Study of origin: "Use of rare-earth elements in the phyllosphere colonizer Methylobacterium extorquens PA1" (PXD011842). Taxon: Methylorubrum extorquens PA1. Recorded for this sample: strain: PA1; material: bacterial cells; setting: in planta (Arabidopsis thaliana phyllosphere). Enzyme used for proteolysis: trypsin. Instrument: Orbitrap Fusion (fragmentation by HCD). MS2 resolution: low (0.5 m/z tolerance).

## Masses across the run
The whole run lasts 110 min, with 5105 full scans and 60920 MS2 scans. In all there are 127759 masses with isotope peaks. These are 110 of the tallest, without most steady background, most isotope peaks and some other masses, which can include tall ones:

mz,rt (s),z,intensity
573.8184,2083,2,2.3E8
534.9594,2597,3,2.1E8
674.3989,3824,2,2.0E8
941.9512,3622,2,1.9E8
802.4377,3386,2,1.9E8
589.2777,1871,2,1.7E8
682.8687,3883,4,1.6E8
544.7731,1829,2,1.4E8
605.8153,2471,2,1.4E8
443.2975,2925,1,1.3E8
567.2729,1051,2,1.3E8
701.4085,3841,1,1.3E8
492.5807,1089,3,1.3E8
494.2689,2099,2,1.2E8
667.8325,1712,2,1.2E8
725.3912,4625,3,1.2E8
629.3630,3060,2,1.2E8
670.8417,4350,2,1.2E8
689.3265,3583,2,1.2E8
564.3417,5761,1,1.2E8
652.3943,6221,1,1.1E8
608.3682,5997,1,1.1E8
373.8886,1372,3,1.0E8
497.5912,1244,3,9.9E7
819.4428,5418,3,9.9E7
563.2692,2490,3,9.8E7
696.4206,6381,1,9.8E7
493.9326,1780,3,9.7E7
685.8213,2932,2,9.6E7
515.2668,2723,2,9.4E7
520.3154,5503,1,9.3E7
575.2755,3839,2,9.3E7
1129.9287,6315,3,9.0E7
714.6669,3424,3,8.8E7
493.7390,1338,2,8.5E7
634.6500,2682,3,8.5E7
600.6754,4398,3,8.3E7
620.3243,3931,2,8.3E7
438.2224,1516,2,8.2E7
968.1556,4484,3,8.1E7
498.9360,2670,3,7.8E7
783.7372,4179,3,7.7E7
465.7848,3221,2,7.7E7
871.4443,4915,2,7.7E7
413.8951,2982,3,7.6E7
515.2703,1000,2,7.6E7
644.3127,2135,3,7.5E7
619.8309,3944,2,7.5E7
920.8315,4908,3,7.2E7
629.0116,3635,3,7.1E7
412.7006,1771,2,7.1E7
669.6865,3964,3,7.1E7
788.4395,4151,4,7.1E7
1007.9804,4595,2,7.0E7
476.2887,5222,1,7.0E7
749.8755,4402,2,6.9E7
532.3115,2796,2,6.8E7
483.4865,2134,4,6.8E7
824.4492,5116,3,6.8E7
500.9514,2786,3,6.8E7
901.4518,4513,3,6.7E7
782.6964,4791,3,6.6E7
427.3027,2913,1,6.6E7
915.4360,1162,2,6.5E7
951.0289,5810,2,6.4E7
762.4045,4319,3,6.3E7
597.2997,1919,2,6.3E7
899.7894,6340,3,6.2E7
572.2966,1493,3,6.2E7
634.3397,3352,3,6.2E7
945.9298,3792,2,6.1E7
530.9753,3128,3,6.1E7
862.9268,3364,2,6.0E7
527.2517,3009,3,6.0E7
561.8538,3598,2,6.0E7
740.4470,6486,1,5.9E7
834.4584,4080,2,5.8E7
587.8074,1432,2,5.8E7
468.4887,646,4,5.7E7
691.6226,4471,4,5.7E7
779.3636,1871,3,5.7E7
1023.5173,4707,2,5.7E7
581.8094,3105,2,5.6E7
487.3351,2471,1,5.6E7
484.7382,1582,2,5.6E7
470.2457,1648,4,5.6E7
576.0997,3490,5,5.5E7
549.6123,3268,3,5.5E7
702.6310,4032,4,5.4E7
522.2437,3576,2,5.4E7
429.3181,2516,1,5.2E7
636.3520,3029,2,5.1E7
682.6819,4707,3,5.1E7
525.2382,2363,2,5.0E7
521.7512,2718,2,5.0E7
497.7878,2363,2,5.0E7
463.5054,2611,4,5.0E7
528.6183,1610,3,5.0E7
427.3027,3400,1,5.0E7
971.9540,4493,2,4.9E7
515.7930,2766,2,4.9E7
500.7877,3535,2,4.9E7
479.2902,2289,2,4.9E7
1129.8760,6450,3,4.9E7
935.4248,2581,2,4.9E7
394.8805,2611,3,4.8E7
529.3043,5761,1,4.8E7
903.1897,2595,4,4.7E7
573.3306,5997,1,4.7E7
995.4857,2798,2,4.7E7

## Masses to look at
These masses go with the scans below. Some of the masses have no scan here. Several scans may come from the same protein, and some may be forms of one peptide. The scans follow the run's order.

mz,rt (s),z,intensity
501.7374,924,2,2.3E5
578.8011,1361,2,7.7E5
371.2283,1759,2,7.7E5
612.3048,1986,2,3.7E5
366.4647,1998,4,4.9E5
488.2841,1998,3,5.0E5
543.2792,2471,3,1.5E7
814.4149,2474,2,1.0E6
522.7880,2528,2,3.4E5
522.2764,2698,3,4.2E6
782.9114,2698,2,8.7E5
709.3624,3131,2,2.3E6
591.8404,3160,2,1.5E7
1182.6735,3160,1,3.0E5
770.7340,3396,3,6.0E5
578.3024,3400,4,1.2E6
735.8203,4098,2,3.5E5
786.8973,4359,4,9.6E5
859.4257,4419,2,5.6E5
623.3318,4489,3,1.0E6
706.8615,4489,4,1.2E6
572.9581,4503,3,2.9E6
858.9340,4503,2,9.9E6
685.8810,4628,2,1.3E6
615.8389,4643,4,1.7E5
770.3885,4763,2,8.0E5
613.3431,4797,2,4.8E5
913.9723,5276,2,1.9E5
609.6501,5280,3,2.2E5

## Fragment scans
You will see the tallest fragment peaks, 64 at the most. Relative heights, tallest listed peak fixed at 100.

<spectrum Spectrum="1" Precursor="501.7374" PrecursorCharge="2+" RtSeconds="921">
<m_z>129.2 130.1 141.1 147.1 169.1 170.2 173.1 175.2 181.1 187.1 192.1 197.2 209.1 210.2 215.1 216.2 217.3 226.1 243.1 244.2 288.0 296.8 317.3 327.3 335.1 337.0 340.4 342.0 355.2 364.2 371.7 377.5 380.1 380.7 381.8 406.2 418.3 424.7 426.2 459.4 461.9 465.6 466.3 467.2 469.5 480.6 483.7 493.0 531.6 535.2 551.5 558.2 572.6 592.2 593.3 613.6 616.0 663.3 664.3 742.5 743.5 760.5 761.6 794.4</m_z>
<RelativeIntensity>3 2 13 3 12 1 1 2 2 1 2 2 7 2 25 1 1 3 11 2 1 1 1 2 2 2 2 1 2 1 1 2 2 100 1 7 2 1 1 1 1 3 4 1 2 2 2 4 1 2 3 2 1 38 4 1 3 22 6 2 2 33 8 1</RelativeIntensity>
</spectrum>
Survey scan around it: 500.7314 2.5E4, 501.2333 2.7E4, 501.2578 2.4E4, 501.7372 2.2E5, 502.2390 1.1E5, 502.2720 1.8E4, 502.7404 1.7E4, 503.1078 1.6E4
Assigned peaks: {"y7(2+)": 380.7, "y5": 592.2, "y7": 760.5, "a2": 215.1, "y6": 663.3, "b2": 243.1, "y7 M+1": 761.6, "y3": 406.2, "y6 M+1": 664.3, "y5 M+1": 593.3, "p-H2O(2+)": 493.0, "y4": 535.2, "y1": 175.2}
Plausible peptides:
1) LEPAGEAC(+57.02)R: high

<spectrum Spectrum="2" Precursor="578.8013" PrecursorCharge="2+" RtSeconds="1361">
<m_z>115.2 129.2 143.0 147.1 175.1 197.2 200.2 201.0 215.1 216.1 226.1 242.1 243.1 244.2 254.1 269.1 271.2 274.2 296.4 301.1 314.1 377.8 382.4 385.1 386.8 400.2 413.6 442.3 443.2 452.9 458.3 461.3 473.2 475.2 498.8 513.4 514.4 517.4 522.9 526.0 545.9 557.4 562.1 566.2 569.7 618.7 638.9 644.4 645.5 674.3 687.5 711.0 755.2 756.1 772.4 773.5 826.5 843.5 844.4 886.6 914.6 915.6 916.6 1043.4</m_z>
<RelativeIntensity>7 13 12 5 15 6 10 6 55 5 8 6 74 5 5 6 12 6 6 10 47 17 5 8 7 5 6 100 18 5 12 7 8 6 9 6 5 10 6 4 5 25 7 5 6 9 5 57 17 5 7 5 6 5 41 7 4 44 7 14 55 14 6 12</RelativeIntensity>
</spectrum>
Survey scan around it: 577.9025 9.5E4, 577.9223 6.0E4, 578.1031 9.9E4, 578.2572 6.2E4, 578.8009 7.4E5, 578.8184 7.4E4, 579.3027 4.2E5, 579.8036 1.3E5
Assigned peaks: {"y4": 442.3, "b2": 243.1, "y6": 644.4, "y9": 914.6, "a2": 215.1, "b3": 314.1, "y8": 843.5, "y7": 772.4, "y5": 557.4, "y4 M+1": 443.2, "y6 M+1": 645.5, "y7-H2O(2+)": 377.8, "y1": 175.1, "y9 M+1": 915.6, "y10": 1043.4, "b4": 385.1, "y7 M+1": 773.5, "y8 M+1": 844.4, "y7(2+)": 386.8, "y2": 274.2, "y8-NH3": 826.5}
Plausible peptides:
1) IEAAQSDPAVR: high

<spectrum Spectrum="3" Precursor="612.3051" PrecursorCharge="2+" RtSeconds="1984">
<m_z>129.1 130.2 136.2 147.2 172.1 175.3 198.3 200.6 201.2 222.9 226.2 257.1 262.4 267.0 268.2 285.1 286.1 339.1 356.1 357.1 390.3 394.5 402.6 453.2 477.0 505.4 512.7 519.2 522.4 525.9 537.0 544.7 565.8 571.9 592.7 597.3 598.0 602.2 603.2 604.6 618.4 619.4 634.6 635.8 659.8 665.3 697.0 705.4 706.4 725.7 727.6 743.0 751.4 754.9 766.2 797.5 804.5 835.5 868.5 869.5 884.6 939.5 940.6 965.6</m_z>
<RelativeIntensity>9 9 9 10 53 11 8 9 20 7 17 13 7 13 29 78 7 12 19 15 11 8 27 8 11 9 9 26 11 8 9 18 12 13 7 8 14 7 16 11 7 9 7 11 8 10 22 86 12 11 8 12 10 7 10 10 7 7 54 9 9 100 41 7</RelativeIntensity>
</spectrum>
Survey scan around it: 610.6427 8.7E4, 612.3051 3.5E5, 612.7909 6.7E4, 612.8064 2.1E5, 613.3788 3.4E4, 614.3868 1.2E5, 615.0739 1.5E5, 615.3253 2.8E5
Assigned peaks: {"y8": 939.5, "y6 or b7": 705.4, "b3": 285.1, "y7": 868.5, "b2": 172.1, "y8 M+1": 940.6, "b3-NH3": 268.2, "y4 or b5": 519.2, "b4": 356.1, "p-H2O(2+)": 603.2, "b3-H2O": 267.0, "a3": 257.1, "b4-NH3": 339.1, "y3": 390.3, "y1": 175.3, "y7 M+1": 869.5, "imm Y": 136.2, "y5": 618.4, "y2": 262.4}
Plausible peptides:
1) NGIAYSVEQSR: high

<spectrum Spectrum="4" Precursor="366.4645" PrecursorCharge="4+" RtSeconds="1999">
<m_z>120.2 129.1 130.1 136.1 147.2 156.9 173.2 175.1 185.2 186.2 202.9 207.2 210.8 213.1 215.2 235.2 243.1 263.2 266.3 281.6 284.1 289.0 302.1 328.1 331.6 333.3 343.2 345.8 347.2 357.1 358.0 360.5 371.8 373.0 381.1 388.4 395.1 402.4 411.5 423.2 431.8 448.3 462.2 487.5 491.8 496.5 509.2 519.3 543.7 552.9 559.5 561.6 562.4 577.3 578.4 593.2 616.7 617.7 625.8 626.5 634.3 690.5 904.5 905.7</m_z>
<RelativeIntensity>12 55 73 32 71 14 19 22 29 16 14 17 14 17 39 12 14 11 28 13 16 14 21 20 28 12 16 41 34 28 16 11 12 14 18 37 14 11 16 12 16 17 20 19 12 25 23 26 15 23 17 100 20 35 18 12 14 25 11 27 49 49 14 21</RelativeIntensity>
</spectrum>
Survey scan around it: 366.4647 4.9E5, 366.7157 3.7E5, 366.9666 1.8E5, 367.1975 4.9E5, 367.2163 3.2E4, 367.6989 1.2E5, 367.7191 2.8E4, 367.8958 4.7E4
Assigned peaks: {"y10(2+) or y5": 561.6, "y1": 147.2, "y1-H2O": 129.1, "y3": 347.2, "a2": 185.2, "y4": 462.2, "b2": 213.1}
Plausible peptides:
1) VLEGRPHIVDSIK: high

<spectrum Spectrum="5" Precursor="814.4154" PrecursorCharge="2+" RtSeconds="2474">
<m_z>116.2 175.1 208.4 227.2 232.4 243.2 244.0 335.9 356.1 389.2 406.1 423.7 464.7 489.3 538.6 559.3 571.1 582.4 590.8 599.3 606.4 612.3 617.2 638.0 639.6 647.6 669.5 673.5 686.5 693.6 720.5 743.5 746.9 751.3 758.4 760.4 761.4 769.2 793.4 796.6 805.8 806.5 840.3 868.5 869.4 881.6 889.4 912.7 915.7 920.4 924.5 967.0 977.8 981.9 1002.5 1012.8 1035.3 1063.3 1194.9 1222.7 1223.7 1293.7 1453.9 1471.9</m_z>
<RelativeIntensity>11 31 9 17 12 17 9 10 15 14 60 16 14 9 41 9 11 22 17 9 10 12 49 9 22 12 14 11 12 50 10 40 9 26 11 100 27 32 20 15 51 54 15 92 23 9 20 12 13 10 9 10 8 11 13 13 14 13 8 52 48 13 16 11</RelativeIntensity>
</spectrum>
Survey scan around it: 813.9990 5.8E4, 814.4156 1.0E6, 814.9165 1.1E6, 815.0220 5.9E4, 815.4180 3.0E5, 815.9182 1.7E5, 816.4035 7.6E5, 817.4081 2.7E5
Relative to scan 1, the neutral mass is about 625.36 Da heavier. The peaks in common include that scan's b2, y1, y3 and y7. Moved by the same mass, divided by the ion's charge: scan 1's y7(2+) to 693.6 (y12(2+) here).
Assigned peaks: {"y7": 760.4, "b7": 868.5, "y3": 406.1, "b11": 1222.7, "p-H2O(2+)": 805.8, "y12(2+)": 693.6, "b11 M+1": 1223.7, "y1": 175.1, "y7 M+1": 761.4, "b7 M+1": 869.4, "y8": 889.4, "b2": 243.2, "b3": 356.1, "y3-NH3": 389.2, "y9": 1002.5, "b12": 1293.7, "b12(2+)": 647.6}
Plausible peptides:
1) IELNRLEPAGEAC(+57.02)R: high

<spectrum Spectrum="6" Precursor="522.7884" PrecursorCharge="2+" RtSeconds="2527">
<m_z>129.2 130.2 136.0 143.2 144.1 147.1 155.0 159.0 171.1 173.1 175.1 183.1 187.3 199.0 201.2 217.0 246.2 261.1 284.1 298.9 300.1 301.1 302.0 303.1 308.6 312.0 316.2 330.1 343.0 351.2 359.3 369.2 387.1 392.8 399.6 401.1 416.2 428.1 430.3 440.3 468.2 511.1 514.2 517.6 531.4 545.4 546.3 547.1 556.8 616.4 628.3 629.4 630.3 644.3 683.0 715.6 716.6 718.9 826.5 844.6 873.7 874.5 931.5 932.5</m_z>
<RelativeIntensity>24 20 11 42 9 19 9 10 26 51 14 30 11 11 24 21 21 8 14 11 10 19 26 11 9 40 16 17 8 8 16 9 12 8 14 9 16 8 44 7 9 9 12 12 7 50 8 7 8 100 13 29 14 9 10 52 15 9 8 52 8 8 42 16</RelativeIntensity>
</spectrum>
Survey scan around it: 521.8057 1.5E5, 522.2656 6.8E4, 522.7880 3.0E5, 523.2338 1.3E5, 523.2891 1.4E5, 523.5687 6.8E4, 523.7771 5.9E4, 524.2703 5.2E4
Assigned peaks: {"y6": 616.4, "y8": 844.6, "y7": 715.6, "a2": 173.1, "y5": 545.4, "y4": 430.3, "y9": 931.5, "b2-H2O": 183.1, "b2": 201.2, "y2": 246.2, "b3": 330.1, "y9 M+1": 932.5, "y3": 359.3, "y7 M+1": 716.6, "y1": 175.1, "y8-H2O": 826.5, "y5 M+1": 546.3}
Plausible peptides:
1) ISEVADALAR: high

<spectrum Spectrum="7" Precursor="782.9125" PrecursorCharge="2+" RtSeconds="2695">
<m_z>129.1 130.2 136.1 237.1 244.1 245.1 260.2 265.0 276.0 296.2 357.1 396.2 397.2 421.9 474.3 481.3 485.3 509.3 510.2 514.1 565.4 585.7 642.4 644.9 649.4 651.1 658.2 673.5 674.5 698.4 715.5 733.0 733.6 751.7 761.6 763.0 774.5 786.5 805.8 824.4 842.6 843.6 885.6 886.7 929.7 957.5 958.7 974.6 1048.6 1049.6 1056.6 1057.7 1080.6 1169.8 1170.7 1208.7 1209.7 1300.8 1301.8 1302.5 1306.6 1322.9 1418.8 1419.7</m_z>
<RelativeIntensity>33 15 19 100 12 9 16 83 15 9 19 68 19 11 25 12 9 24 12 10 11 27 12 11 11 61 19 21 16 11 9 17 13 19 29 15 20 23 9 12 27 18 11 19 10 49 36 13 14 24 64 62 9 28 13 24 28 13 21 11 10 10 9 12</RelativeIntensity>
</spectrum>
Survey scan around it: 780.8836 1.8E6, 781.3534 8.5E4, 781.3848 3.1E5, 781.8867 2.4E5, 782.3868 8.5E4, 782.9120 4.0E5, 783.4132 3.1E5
Assigned peaks: {"a2": 237.1, "b2": 265.0, "b3": 396.2, "y10": 1056.6, "y12(2+)": 651.1, "y9": 957.5, "y9 M+1": 958.7, "y1-H2O": 129.1, "y11": 1169.8, "y11(2+)": 585.7, "y8": 842.6, "b4": 509.3, "imm Y": 136.1, "b3 M+1": 397.2, "y8 M+1": 843.6, "y2": 260.2, "y11 M+1": 1170.7, "y12": 1300.8, "a4": 481.3, "y8(2+)": 421.9, "y5": 485.3, "b9": 1080.6, "b13": 1418.8}
Plausible peptides:
1) TYMLVDNSRGPALK: high

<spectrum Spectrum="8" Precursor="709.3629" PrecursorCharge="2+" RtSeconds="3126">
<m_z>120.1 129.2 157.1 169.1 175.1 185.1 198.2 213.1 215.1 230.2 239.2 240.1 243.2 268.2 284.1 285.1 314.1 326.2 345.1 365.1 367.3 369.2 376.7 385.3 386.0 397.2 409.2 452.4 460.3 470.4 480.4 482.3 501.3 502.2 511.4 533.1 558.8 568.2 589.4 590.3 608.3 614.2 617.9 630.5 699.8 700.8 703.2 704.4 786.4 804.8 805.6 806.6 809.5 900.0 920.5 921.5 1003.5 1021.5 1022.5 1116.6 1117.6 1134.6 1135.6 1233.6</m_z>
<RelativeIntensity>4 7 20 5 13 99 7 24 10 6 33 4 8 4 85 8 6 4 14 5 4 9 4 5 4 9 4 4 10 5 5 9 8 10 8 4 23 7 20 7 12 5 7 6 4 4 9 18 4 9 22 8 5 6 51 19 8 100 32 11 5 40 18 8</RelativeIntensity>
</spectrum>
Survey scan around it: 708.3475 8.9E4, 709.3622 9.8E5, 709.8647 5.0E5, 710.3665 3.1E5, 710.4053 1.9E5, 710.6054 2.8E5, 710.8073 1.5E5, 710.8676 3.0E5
Assigned peaks: {"y9": 1021.5, "b2": 185.1, "b3": 284.1, "y8": 920.5, "y10": 1134.6, "y9 M+1": 1022.5, "y10-H2O(2+)": 558.8, "y7": 805.6, "a2 or y1-H2O": 157.1, "y5": 589.4, "y8 M+1": 921.5, "y6": 704.4, "y10 M+1": 1135.6, "y3": 345.1, "y1": 175.1, "y11-H2O(2+)": 608.3, "a11 or y10-H2O": 1116.6, "y4": 460.3, "b4": 397.2, "a4": 369.2, "y9-H2O": 1003.5, "y11": 1233.6, "y7 M+1": 806.6, "y9(2+)": 511.4, "y5 M+1": 590.3, "a5": 470.4, "b5-H2O": 480.4}
Plausible peptides:
1) LAVLTDTDEDAVR: high

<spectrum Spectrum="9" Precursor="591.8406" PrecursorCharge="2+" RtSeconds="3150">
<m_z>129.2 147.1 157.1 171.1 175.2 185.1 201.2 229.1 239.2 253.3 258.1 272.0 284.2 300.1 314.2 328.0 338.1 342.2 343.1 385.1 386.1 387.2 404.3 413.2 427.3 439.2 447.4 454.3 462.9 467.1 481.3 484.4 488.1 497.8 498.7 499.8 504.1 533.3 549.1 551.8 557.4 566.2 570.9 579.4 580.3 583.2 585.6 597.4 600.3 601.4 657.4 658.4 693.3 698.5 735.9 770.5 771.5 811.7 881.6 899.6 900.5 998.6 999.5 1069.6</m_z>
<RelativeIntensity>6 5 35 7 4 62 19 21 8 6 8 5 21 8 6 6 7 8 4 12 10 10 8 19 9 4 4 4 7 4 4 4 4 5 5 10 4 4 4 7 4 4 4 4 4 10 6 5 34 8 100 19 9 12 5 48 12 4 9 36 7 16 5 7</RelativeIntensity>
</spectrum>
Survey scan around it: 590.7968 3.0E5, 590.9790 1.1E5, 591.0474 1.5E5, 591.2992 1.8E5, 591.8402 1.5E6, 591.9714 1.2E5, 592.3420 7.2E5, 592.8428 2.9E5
Assigned peaks: {"y6": 657.4, "b2": 185.1, "y7": 770.5, "y8": 899.6, "a2": 157.1, "y5": 600.3, "b3": 284.2, "b4": 413.2, "y6 M+1": 658.4, "y9": 998.6, "y7 M+1": 771.5, "p-H2O(2+)": 583.2, "y9(2+)": 499.8, "y8-H2O": 881.6, "y2-H2O": 258.1, "y3": 404.3, "y5 M+1": 601.4, "y10": 1069.6, "y8 M+1": 900.5, "y9 M+1": 999.5, "y1": 147.1}
Plausible peptides:
1) LAVELGPVQEK: high

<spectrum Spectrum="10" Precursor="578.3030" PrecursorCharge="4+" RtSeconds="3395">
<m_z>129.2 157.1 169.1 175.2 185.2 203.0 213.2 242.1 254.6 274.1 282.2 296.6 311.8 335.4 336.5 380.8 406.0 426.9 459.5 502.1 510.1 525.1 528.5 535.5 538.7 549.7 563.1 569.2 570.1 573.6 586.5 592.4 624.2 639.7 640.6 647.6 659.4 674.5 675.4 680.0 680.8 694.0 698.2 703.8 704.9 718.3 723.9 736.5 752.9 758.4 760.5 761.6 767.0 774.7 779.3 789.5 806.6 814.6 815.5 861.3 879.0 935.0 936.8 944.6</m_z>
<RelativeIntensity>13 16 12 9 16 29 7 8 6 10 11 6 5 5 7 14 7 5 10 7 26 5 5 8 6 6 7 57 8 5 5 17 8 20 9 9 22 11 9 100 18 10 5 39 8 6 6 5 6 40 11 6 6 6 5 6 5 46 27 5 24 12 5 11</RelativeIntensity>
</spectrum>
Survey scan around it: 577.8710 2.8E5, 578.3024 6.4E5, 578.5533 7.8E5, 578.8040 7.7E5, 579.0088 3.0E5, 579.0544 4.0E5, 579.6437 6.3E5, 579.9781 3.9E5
Relative to scan 1, this peptide measures about 1307.72 Da heavier. Shared peaks include scan 1's y4, y5, y7 and y7(2+).
Assigned peaks: {"y18(3+)": 680.0, "y14(2+)": 814.6, "y19(3+)": 703.8, "b2": 203.0, "y5": 592.4, "b2-H2O": 185.2, "y7(2+)": 380.8, "y16(2+)": 935.0, "y7": 760.5, "b3": 274.1, "y1 or a2": 175.2, "y17(3+)": 647.6, "y4": 535.5, "y7 M+1": 761.6, "y2": 335.4}
Plausible peptides:
1) SDAPALKIELNRLEPAGEAC(+57.02)R: high

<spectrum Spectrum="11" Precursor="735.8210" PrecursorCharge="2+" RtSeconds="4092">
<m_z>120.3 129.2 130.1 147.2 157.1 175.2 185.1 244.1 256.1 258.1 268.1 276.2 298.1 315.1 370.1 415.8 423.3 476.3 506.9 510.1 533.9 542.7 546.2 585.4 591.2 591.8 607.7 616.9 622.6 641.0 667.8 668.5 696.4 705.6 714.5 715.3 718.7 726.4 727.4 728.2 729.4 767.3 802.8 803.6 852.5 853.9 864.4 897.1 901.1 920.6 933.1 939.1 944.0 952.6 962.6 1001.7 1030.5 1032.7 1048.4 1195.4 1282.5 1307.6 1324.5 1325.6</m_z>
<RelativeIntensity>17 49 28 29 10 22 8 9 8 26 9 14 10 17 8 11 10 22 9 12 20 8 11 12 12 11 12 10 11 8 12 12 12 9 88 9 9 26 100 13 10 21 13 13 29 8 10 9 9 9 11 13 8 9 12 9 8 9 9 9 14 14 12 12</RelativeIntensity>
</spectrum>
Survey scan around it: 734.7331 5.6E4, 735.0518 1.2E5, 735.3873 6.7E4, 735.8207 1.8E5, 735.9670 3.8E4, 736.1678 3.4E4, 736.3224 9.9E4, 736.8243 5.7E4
Assigned peaks: no ion series assigned
Plausible peptides: no reliable match

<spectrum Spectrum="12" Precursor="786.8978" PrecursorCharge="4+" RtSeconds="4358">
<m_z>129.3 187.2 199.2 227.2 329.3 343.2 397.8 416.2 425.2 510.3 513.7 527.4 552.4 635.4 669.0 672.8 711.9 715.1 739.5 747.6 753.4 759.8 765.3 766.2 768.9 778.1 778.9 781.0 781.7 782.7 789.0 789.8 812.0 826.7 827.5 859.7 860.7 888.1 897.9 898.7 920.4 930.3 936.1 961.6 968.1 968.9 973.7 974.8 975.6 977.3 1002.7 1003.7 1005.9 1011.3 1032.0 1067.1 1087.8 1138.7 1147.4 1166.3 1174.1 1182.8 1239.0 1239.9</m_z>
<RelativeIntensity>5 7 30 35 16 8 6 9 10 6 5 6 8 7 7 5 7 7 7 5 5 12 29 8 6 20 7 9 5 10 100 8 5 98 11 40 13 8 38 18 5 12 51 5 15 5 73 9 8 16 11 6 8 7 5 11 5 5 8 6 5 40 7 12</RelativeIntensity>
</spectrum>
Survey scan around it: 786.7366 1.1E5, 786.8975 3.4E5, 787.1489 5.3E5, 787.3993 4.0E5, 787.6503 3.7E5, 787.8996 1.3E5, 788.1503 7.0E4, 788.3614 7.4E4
Assigned peaks: {"y21(3+)": 789.0, "y22(3+)": 826.7, "y26(3+) or y17(2+)": 973.7, "y25(3+)": 936.1, "y23(3+)": 859.7, "y21(2+)": 1182.8, "y24(3+)": 897.9, "b2": 227.2, "a2": 199.2, "y20(3+)": 765.3, "y18(2+)": 1002.7, "y19(2+)": 1067.1, "p-H2O(4+)": 782.7, "y4": 416.2, "y20(2+)": 1147.4, "b5-NH3": 552.4, "y15(2+)": 888.1, "y22(2+)": 1239.0, "y27(3+)": 1011.3, "b21(2+)": 1166.3, "y5-H2O": 527.4}
Plausible peptides:
1) LLLNDVLAC(+57.02)EGGDATRETC(+57.02)LERIEPATK: high

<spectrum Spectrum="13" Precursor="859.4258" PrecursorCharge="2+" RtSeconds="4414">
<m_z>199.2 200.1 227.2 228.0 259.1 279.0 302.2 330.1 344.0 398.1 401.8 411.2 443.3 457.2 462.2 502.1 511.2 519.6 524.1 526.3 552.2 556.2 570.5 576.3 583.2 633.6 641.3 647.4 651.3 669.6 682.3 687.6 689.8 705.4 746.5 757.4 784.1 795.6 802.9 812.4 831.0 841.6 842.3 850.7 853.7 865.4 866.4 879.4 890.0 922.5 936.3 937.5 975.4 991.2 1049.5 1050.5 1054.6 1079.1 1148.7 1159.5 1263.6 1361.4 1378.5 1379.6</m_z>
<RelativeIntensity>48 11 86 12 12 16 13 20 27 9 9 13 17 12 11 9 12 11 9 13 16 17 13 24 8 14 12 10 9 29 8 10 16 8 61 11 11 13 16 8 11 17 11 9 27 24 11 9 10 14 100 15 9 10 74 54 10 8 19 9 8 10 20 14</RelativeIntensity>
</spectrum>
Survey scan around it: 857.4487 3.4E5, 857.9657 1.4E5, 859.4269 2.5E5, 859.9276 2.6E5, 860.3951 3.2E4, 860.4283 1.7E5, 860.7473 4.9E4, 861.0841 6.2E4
Assigned peaks: {"y9": 936.3, "b2": 227.2, "y10": 1049.5, "y14(2+)": 746.5, "y10 M+1": 1050.5, "a2": 199.2, "b6": 669.6, "b8": 853.7, "y6": 576.3, "y8": 865.4, "y13": 1378.5, "y11": 1148.7, "b5-H2O": 552.2, "y13(2+)": 689.8, "y15(2+)": 802.9, "y9 M+1": 937.5, "y13 M+1": 1379.6, "b5": 570.5, "a6": 641.3, "y2-NH3": 259.1, "y4": 462.2, "y8 M+1": 866.4, "b6-H2O": 651.3, "p-H2O(2+)": 850.7, "y12": 1263.6, "y7": 705.4}
Plausible peptides:
1) LLLN(+0.98)DVLAC(+57.02)EGGDATR: high

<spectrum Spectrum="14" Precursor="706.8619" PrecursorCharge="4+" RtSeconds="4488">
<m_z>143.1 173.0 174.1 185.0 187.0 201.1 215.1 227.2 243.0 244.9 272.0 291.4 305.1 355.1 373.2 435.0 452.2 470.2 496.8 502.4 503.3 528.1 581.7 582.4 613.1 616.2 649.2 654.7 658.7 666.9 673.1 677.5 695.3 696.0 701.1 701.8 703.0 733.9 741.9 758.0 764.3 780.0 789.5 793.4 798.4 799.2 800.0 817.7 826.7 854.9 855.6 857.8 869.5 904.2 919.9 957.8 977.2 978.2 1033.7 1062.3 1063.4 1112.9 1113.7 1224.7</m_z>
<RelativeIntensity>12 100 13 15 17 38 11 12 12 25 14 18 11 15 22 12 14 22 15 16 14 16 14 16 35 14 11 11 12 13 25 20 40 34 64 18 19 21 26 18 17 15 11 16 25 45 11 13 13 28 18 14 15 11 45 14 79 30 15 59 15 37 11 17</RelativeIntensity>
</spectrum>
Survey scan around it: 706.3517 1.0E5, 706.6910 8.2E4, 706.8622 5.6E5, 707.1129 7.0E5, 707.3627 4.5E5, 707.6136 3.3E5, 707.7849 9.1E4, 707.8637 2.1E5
Assigned peaks: {"a2": 173.0, "y18(2+)": 977.2, "y20(2+)": 1062.3, "y17(2+)": 919.9, "b2": 201.1, "y21(2+)": 1112.9, "y12(2+)": 613.1, "y16(2+)": 854.9, "y15(2+)": 798.4, "b5-H2O": 470.2, "y14(2+)": 733.9, "y13(2+)": 677.5, "y12": 1224.7, "y10(2+)": 528.1, "y5": 582.4, "y19(2+)": 1033.7, "y22(3+)": 780.0, "y8": 869.5, "y13(3+)": 452.2}
Plausible peptides:
1) SLETGLTGLDEIEIEGLGKGDDHNAIK: high

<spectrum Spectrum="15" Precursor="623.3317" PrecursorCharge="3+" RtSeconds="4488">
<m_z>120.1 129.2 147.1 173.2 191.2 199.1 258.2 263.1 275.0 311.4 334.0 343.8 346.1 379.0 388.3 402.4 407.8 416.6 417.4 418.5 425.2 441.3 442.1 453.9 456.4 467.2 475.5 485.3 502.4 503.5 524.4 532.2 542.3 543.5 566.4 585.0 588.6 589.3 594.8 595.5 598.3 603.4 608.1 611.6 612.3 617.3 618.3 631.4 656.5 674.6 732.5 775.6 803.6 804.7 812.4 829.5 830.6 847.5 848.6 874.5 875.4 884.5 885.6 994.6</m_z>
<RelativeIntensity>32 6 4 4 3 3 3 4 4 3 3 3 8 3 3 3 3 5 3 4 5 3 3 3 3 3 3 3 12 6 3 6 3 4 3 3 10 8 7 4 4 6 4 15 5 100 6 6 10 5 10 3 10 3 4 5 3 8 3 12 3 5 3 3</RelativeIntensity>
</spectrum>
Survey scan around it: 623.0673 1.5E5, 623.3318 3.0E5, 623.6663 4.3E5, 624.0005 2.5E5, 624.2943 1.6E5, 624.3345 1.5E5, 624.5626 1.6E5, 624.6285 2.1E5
Assigned peaks: {"p-H2O(3+)": 617.3, "imm F": 120.1, "y5": 502.4, "b8": 874.5, "y16-H2O(3+)": 588.6, "y7": 732.5, "b6": 656.5, "b7": 803.6, "y8": 847.5, "y3": 346.1, "y6": 631.4, "y1": 147.1, "a2": 173.2, "b5": 543.5, "y9": 994.6, "b7 M+1": 804.7, "b8 M+1": 875.4, "y8 M+1": 848.6}
Plausible peptides:
1) SLKVDLFAFDTEGVAQK: high

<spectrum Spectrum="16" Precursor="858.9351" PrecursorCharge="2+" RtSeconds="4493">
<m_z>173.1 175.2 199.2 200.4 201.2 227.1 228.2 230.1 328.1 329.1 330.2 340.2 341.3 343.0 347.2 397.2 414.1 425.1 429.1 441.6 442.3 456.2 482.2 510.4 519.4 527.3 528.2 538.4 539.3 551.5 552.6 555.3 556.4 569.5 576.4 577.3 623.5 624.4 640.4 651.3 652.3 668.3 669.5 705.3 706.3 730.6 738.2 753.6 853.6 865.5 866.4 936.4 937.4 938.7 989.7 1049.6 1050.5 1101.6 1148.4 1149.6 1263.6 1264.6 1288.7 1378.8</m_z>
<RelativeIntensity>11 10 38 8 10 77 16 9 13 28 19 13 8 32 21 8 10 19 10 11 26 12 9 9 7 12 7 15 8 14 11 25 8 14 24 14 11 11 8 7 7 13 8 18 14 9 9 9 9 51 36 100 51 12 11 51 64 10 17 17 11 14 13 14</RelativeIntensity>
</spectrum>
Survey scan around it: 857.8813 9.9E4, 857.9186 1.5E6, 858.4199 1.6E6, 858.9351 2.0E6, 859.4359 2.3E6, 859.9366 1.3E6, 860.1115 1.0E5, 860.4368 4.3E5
Against scan 13, this peptide measures about 0.98 Da lighter. Shared peaks include scan 13's b2, y6, y7, y8, y9, y10, y11 and y12.
Assigned peaks: {"y9": 936.4, "b2": 227.1, "y10": 1049.6, "y8": 865.5, "y9 M+1": 937.4, "a2": 199.2, "y8 M+1": 866.4, "y3-H2O": 329.1, "y6": 576.4, "y3": 347.2, "y7": 705.3, "y11": 1148.4, "b5": 569.5, "b5-H2O": 551.5, "b3": 340.2, "b6": 668.3, "y12": 1263.6, "y1": 175.2, "a7": 753.6, "a6": 640.4, "b6-NH3": 651.3, "y5": 519.4}
Plausible peptides:
1) LLLNDVLAC(+57.02)EGGDATR: high

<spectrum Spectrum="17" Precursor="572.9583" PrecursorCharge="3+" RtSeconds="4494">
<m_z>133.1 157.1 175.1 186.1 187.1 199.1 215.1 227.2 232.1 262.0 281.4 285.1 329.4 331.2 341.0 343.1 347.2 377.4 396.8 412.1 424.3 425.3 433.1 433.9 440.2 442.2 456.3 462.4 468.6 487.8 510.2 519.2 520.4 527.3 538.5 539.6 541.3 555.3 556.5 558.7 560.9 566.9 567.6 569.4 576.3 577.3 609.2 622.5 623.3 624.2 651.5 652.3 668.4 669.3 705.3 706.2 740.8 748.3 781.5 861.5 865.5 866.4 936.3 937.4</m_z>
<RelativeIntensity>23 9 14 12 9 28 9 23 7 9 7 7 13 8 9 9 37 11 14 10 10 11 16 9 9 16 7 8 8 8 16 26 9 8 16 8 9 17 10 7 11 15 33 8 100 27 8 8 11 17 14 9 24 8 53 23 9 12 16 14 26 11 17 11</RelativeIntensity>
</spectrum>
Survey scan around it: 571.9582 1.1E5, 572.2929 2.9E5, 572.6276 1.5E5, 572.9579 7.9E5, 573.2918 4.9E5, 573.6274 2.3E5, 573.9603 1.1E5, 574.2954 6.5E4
The same neutral mass as scan 16, at another charge and at about the same time. Shared peaks include scan 16's b5, b6, y1, y3, y5, y6, y7 and y9.
Assigned peaks: {"y6": 576.3, "y7": 705.3, "y3": 347.2, "a2": 199.1, "y6 M+1": 577.3, "y5": 519.2, "b6": 668.4, "b2": 227.2, "y7 M+1": 706.2, "y9": 936.3, "y8(2+)": 433.1, "b7": 781.5, "p-H2O(3+)": 566.9, "y1": 175.1, "y9 M+1": 937.4, "a5": 541.3, "y1-H2O": 157.1, "b6 M+1": 669.3, "y9(2+)": 468.6, "b5": 569.4, "y4": 462.4}
Plausible peptides:
1) LLLNDVLAC(+57.02)EGGDATR: high

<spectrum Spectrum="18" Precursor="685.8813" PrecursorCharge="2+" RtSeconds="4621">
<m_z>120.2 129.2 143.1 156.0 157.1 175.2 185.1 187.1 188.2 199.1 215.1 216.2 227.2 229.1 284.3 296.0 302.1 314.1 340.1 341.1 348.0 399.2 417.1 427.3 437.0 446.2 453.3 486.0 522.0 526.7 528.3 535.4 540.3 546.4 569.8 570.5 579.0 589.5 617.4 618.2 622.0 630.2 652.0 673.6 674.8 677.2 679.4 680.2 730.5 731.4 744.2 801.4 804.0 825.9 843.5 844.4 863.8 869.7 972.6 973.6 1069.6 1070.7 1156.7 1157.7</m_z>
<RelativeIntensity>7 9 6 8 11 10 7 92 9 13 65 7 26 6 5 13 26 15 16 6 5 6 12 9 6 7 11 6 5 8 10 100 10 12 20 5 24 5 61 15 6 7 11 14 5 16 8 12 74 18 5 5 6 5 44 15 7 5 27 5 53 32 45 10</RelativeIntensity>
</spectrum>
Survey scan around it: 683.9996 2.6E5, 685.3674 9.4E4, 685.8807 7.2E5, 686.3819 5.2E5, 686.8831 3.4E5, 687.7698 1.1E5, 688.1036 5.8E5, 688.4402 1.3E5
Assigned peaks: {"y9(2+)": 535.4, "a2": 187.1, "y6": 730.5, "b2": 215.1, "y5": 617.4, "y9": 1069.6, "y10": 1156.7, "y7": 843.5, "y9 M+1": 1070.7, "y8": 972.6, "b3": 302.1, "y10(2+)": 579.0, "y6 M+1": 731.4, "p-H2O(2+)": 677.2, "y5 M+1": 618.2, "y7 M+1": 844.4, "y3": 417.1, "y4": 546.4, "y1-H2O": 157.1, "y1": 175.2, "b5": 528.3, "y10 M+1": 1157.7, "y8 M+1": 973.6, "b3-H2O": 284.3}
Plausible peptides:
1) TLSPEILAELER: high

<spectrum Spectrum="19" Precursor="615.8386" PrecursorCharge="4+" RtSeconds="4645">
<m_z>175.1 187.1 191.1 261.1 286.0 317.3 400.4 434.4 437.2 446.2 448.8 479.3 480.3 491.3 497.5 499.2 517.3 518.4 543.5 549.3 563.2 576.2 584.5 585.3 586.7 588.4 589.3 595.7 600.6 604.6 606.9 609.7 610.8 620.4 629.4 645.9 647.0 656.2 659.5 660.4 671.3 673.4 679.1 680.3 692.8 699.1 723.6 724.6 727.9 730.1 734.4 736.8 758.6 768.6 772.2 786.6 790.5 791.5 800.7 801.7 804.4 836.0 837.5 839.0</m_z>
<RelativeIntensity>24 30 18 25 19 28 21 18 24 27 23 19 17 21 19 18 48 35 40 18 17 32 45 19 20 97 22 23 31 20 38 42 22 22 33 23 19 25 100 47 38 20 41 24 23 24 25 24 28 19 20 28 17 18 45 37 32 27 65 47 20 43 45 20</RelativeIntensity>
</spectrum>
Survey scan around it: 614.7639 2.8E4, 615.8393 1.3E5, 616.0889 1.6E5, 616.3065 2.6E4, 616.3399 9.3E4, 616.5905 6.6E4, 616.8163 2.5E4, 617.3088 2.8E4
Assigned peaks: {"y7": 659.5, "y6": 588.4, "b15(2+)": 800.7, "y5": 517.3, "y7 M+1": 660.4, "b14(2+)": 772.2, "b16(2+)": 836.0, "b11(2+)": 629.4, "y8": 790.5, "y3": 317.3, "b13(2+)": 736.8, "y4": 446.2, "y6 M+1": 589.3, "b9(2+)": 497.5}
Plausible peptides:
1) AALLHKVPYYTTLAGAMAAAEGIK: high

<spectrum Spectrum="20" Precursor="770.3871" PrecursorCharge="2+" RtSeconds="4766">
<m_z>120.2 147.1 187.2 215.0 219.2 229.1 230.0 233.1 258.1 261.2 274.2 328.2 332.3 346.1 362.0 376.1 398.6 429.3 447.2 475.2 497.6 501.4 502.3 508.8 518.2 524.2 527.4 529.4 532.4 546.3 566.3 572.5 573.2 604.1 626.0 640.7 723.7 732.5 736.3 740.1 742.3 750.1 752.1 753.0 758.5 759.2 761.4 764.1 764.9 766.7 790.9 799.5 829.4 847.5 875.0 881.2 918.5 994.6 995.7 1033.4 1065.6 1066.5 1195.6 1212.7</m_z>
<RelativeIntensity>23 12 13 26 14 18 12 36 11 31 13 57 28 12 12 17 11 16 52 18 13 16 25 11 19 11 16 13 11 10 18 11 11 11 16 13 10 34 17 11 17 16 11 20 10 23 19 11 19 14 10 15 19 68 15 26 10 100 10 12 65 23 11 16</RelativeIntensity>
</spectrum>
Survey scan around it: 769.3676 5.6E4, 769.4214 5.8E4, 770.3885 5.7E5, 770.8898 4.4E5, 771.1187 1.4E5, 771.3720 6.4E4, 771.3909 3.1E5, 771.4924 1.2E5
Relative to scan 15, the neutral mass is about 328.21 Da lighter. The peaks in common include scan 15's y1, y3, y5, y7, y8 and y9. Shifted by that mass: that scan's b5 to 215.0 (b2 here), b6 to 328.2 (b3 here), b7 to 475.2 (b4 here), b8 to 546.3 (b5 here).
Assigned peaks: {"y9": 994.6, "y8": 847.5, "y10": 1065.6, "b3": 328.2, "a4": 447.2, "y7": 732.5, "b2": 215.0, "y5": 502.3, "imm F": 120.2, "y10 M+1": 1066.5, "p-H2O(2+)": 761.4, "y8-H2O": 829.4, "b4": 475.2, "y11": 1212.7, "a2": 187.2, "y3": 346.1, "y1": 147.1, "y11-NH3": 1195.6, "y2-NH3": 258.1, "b5": 546.3, "y9 M+1": 995.7}
Plausible peptides:
1) VDLFAFDTEGVAQK: high

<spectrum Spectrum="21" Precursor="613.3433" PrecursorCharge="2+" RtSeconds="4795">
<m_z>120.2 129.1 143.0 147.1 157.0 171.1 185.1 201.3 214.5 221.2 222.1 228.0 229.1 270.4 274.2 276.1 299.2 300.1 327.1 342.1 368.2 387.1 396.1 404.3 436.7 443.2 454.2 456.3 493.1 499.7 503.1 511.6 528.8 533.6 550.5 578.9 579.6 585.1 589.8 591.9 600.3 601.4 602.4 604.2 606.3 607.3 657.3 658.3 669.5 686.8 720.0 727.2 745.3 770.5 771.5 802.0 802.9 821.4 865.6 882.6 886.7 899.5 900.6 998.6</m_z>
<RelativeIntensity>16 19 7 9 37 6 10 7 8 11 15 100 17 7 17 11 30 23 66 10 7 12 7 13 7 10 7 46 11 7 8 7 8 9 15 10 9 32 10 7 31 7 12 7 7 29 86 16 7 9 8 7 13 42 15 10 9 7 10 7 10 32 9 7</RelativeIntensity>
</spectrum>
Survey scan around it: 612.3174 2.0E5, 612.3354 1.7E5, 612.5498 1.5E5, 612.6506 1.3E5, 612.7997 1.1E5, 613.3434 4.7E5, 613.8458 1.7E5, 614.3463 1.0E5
Compared with scan 9, this peptide measures about 43.01 Da heavier. The peaks in common include that scan's y1, y3, y5, y6, y7, y8, y9 and y9(2+). Moved by the same mass: that scan's b2 to 228.0, b3 to 327.1, b4 to 456.3.
Assigned peaks: {"b2": 228.0, "y6": 657.3, "b3": 327.1, "b4": 456.3, "y7": 770.5, "b1": 157.0, "y8": 899.5, "y5": 600.3, "a3": 299.2, "a1 or y1-H2O": 129.1, "y6 M+1": 658.3, "y7 M+1": 771.5, "y3": 404.3, "y3-NH3": 387.1, "y2": 276.1, "y1": 147.1, "y8 M+1": 900.6, "y4": 503.1, "y5 M+1": 601.4, "y9(2+)": 499.7, "y9": 998.6}
Plausible peptides:
1) (+43.01)-LAVELGPVQEK: fairly high

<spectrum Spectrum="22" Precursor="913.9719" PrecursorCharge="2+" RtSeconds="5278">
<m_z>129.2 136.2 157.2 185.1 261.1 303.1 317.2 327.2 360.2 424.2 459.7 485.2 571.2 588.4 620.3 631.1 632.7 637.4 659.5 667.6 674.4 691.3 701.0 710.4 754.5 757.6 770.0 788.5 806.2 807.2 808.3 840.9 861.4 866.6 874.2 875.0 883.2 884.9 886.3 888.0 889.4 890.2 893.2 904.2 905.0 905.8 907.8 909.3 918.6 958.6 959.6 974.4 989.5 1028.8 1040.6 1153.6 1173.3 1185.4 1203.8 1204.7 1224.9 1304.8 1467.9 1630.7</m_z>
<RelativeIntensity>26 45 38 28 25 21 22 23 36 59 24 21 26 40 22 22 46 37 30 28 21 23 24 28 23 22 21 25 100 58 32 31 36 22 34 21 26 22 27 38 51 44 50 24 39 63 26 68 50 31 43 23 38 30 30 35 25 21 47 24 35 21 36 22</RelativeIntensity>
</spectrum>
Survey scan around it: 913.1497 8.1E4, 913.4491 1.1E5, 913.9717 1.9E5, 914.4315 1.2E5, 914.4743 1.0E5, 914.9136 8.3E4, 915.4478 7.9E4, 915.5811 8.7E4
Relative to scan 19, the neutral mass is about 633.40 Da lighter. Shared peaks include that scan's y3, y6 and y7.
Assigned peaks: {"y10": 918.6, "y13": 1203.8, "imm Y": 136.2, "y6": 588.4, "p-H2O(2+)": 905.0, "y11": 989.5, "y15": 1467.9, "b3": 360.2, "y9": 861.4, "y7": 659.5, "y1-H2O": 129.2, "y13 M+1": 1204.7, "y10(2+)": 459.7, "y3": 317.2, "y16": 1630.7, "y14": 1304.8}
Plausible peptides:
1) VPYYTTLAGAMAAAEGIK: high

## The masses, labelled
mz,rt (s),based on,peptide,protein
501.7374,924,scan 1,LEPAGEAC(+57.02)R,Tat pathway signal protein (A0A2N9AUH6)
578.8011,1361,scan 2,IEAAQSDPAVR,carB
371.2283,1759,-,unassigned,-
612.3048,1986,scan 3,NGIAYSVEQSR,carB
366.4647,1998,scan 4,VLEGRPHIVDSIK,carB
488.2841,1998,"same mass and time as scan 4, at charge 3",VLEGRPHIVDSIK,carB
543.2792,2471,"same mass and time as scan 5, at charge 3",IELNRLEPAGEAC(+57.02)R,Tat pathway signal protein (A0A2N9AUH6)
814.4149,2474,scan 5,IELNRLEPAGEAC(+57.02)R,Tat pathway signal protein (A0A2N9AUH6)
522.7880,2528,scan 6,ISEVADALAR,Chromosome segregation ATPase (A0A2N9ATW5)
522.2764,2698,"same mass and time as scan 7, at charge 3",TYMLVDNSRGPALK,Tat pathway signal protein (A0A2N9AUH6)
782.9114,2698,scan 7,TYMLVDNSRGPALK,Tat pathway signal protein (A0A2N9AUH6)
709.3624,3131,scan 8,LAVLTDTDEDAVR,carB
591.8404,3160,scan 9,LAVELGPVQEK,Tat pathway signal protein (A0A2N9AUH6)
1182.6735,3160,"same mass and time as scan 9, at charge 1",LAVELGPVQEK,Tat pathway signal protein (A0A2N9AUH6)
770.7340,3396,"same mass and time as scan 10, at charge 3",SDAPALKIELNRLEPAGEAC(+57.02)R,Tat pathway signal protein (A0A2N9AUH6)
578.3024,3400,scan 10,SDAPALKIELNRLEPAGEAC(+57.02)R,Tat pathway signal protein (A0A2N9AUH6)
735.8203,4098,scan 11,unassigned,-
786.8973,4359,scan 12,LLLNDVLAC(+57.02)EGGDATRETC(+57.02)LERIEPATK,Tat pathway signal protein (A0A2N9AUH6)
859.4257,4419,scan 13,LLLN(+0.98)DVLAC(+57.02)EGGDATR,Tat pathway signal protein (A0A2N9AUH6)
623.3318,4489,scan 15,SLKVDLFAFDTEGVAQK,Tat pathway signal protein (A0A2N9AUH6)
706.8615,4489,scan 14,SLETGLTGLDEIEIEGLGKGDDHNAIK,carB
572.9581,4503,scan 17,LLLNDVLAC(+57.02)EGGDATR,Tat pathway signal protein (A0A2N9AUH6)
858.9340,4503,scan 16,LLLNDVLAC(+57.02)EGGDATR,Tat pathway signal protein (A0A2N9AUH6)
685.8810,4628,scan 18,TLSPEILAELER,carB
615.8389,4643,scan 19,AALLHKVPYYTTLAGAMAAAEGIK,carB
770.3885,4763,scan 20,VDLFAFDTEGVAQK,Tat pathway signal protein (A0A2N9AUH6)
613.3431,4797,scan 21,(+43.01)-LAVELGPVQEK,Tat pathway signal protein (A0A2N9AUH6)
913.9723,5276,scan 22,VPYYTTLAGAMAAAEGIK,carB
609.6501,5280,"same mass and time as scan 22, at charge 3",VPYYTTLAGAMAAAEGIK,carB

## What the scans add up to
- Scans 1, 5, 7, 9, 10, 12, 13, 15, 16, 17, 20 and 21: 9 peptides of Tat pathway signal protein (TK0001_4377, A0A2N9AUH6, Methylorubrum extorquens). These scans cover residues 43-94, 96-106 and 126-153 of its 160 residues.
- Scans 2, 3, 4, 8, 14, 18, 19 and 22: 8 peptides of Carbamoyl phosphate synthase large chain (carB, A0AAX3WIG1, Methylorubrum extorquens). These scans cover residues 169-179, 455-481, 557-569, 756-766, 885-896, 1078-1090 and 1116-1139 of its 1157 residues.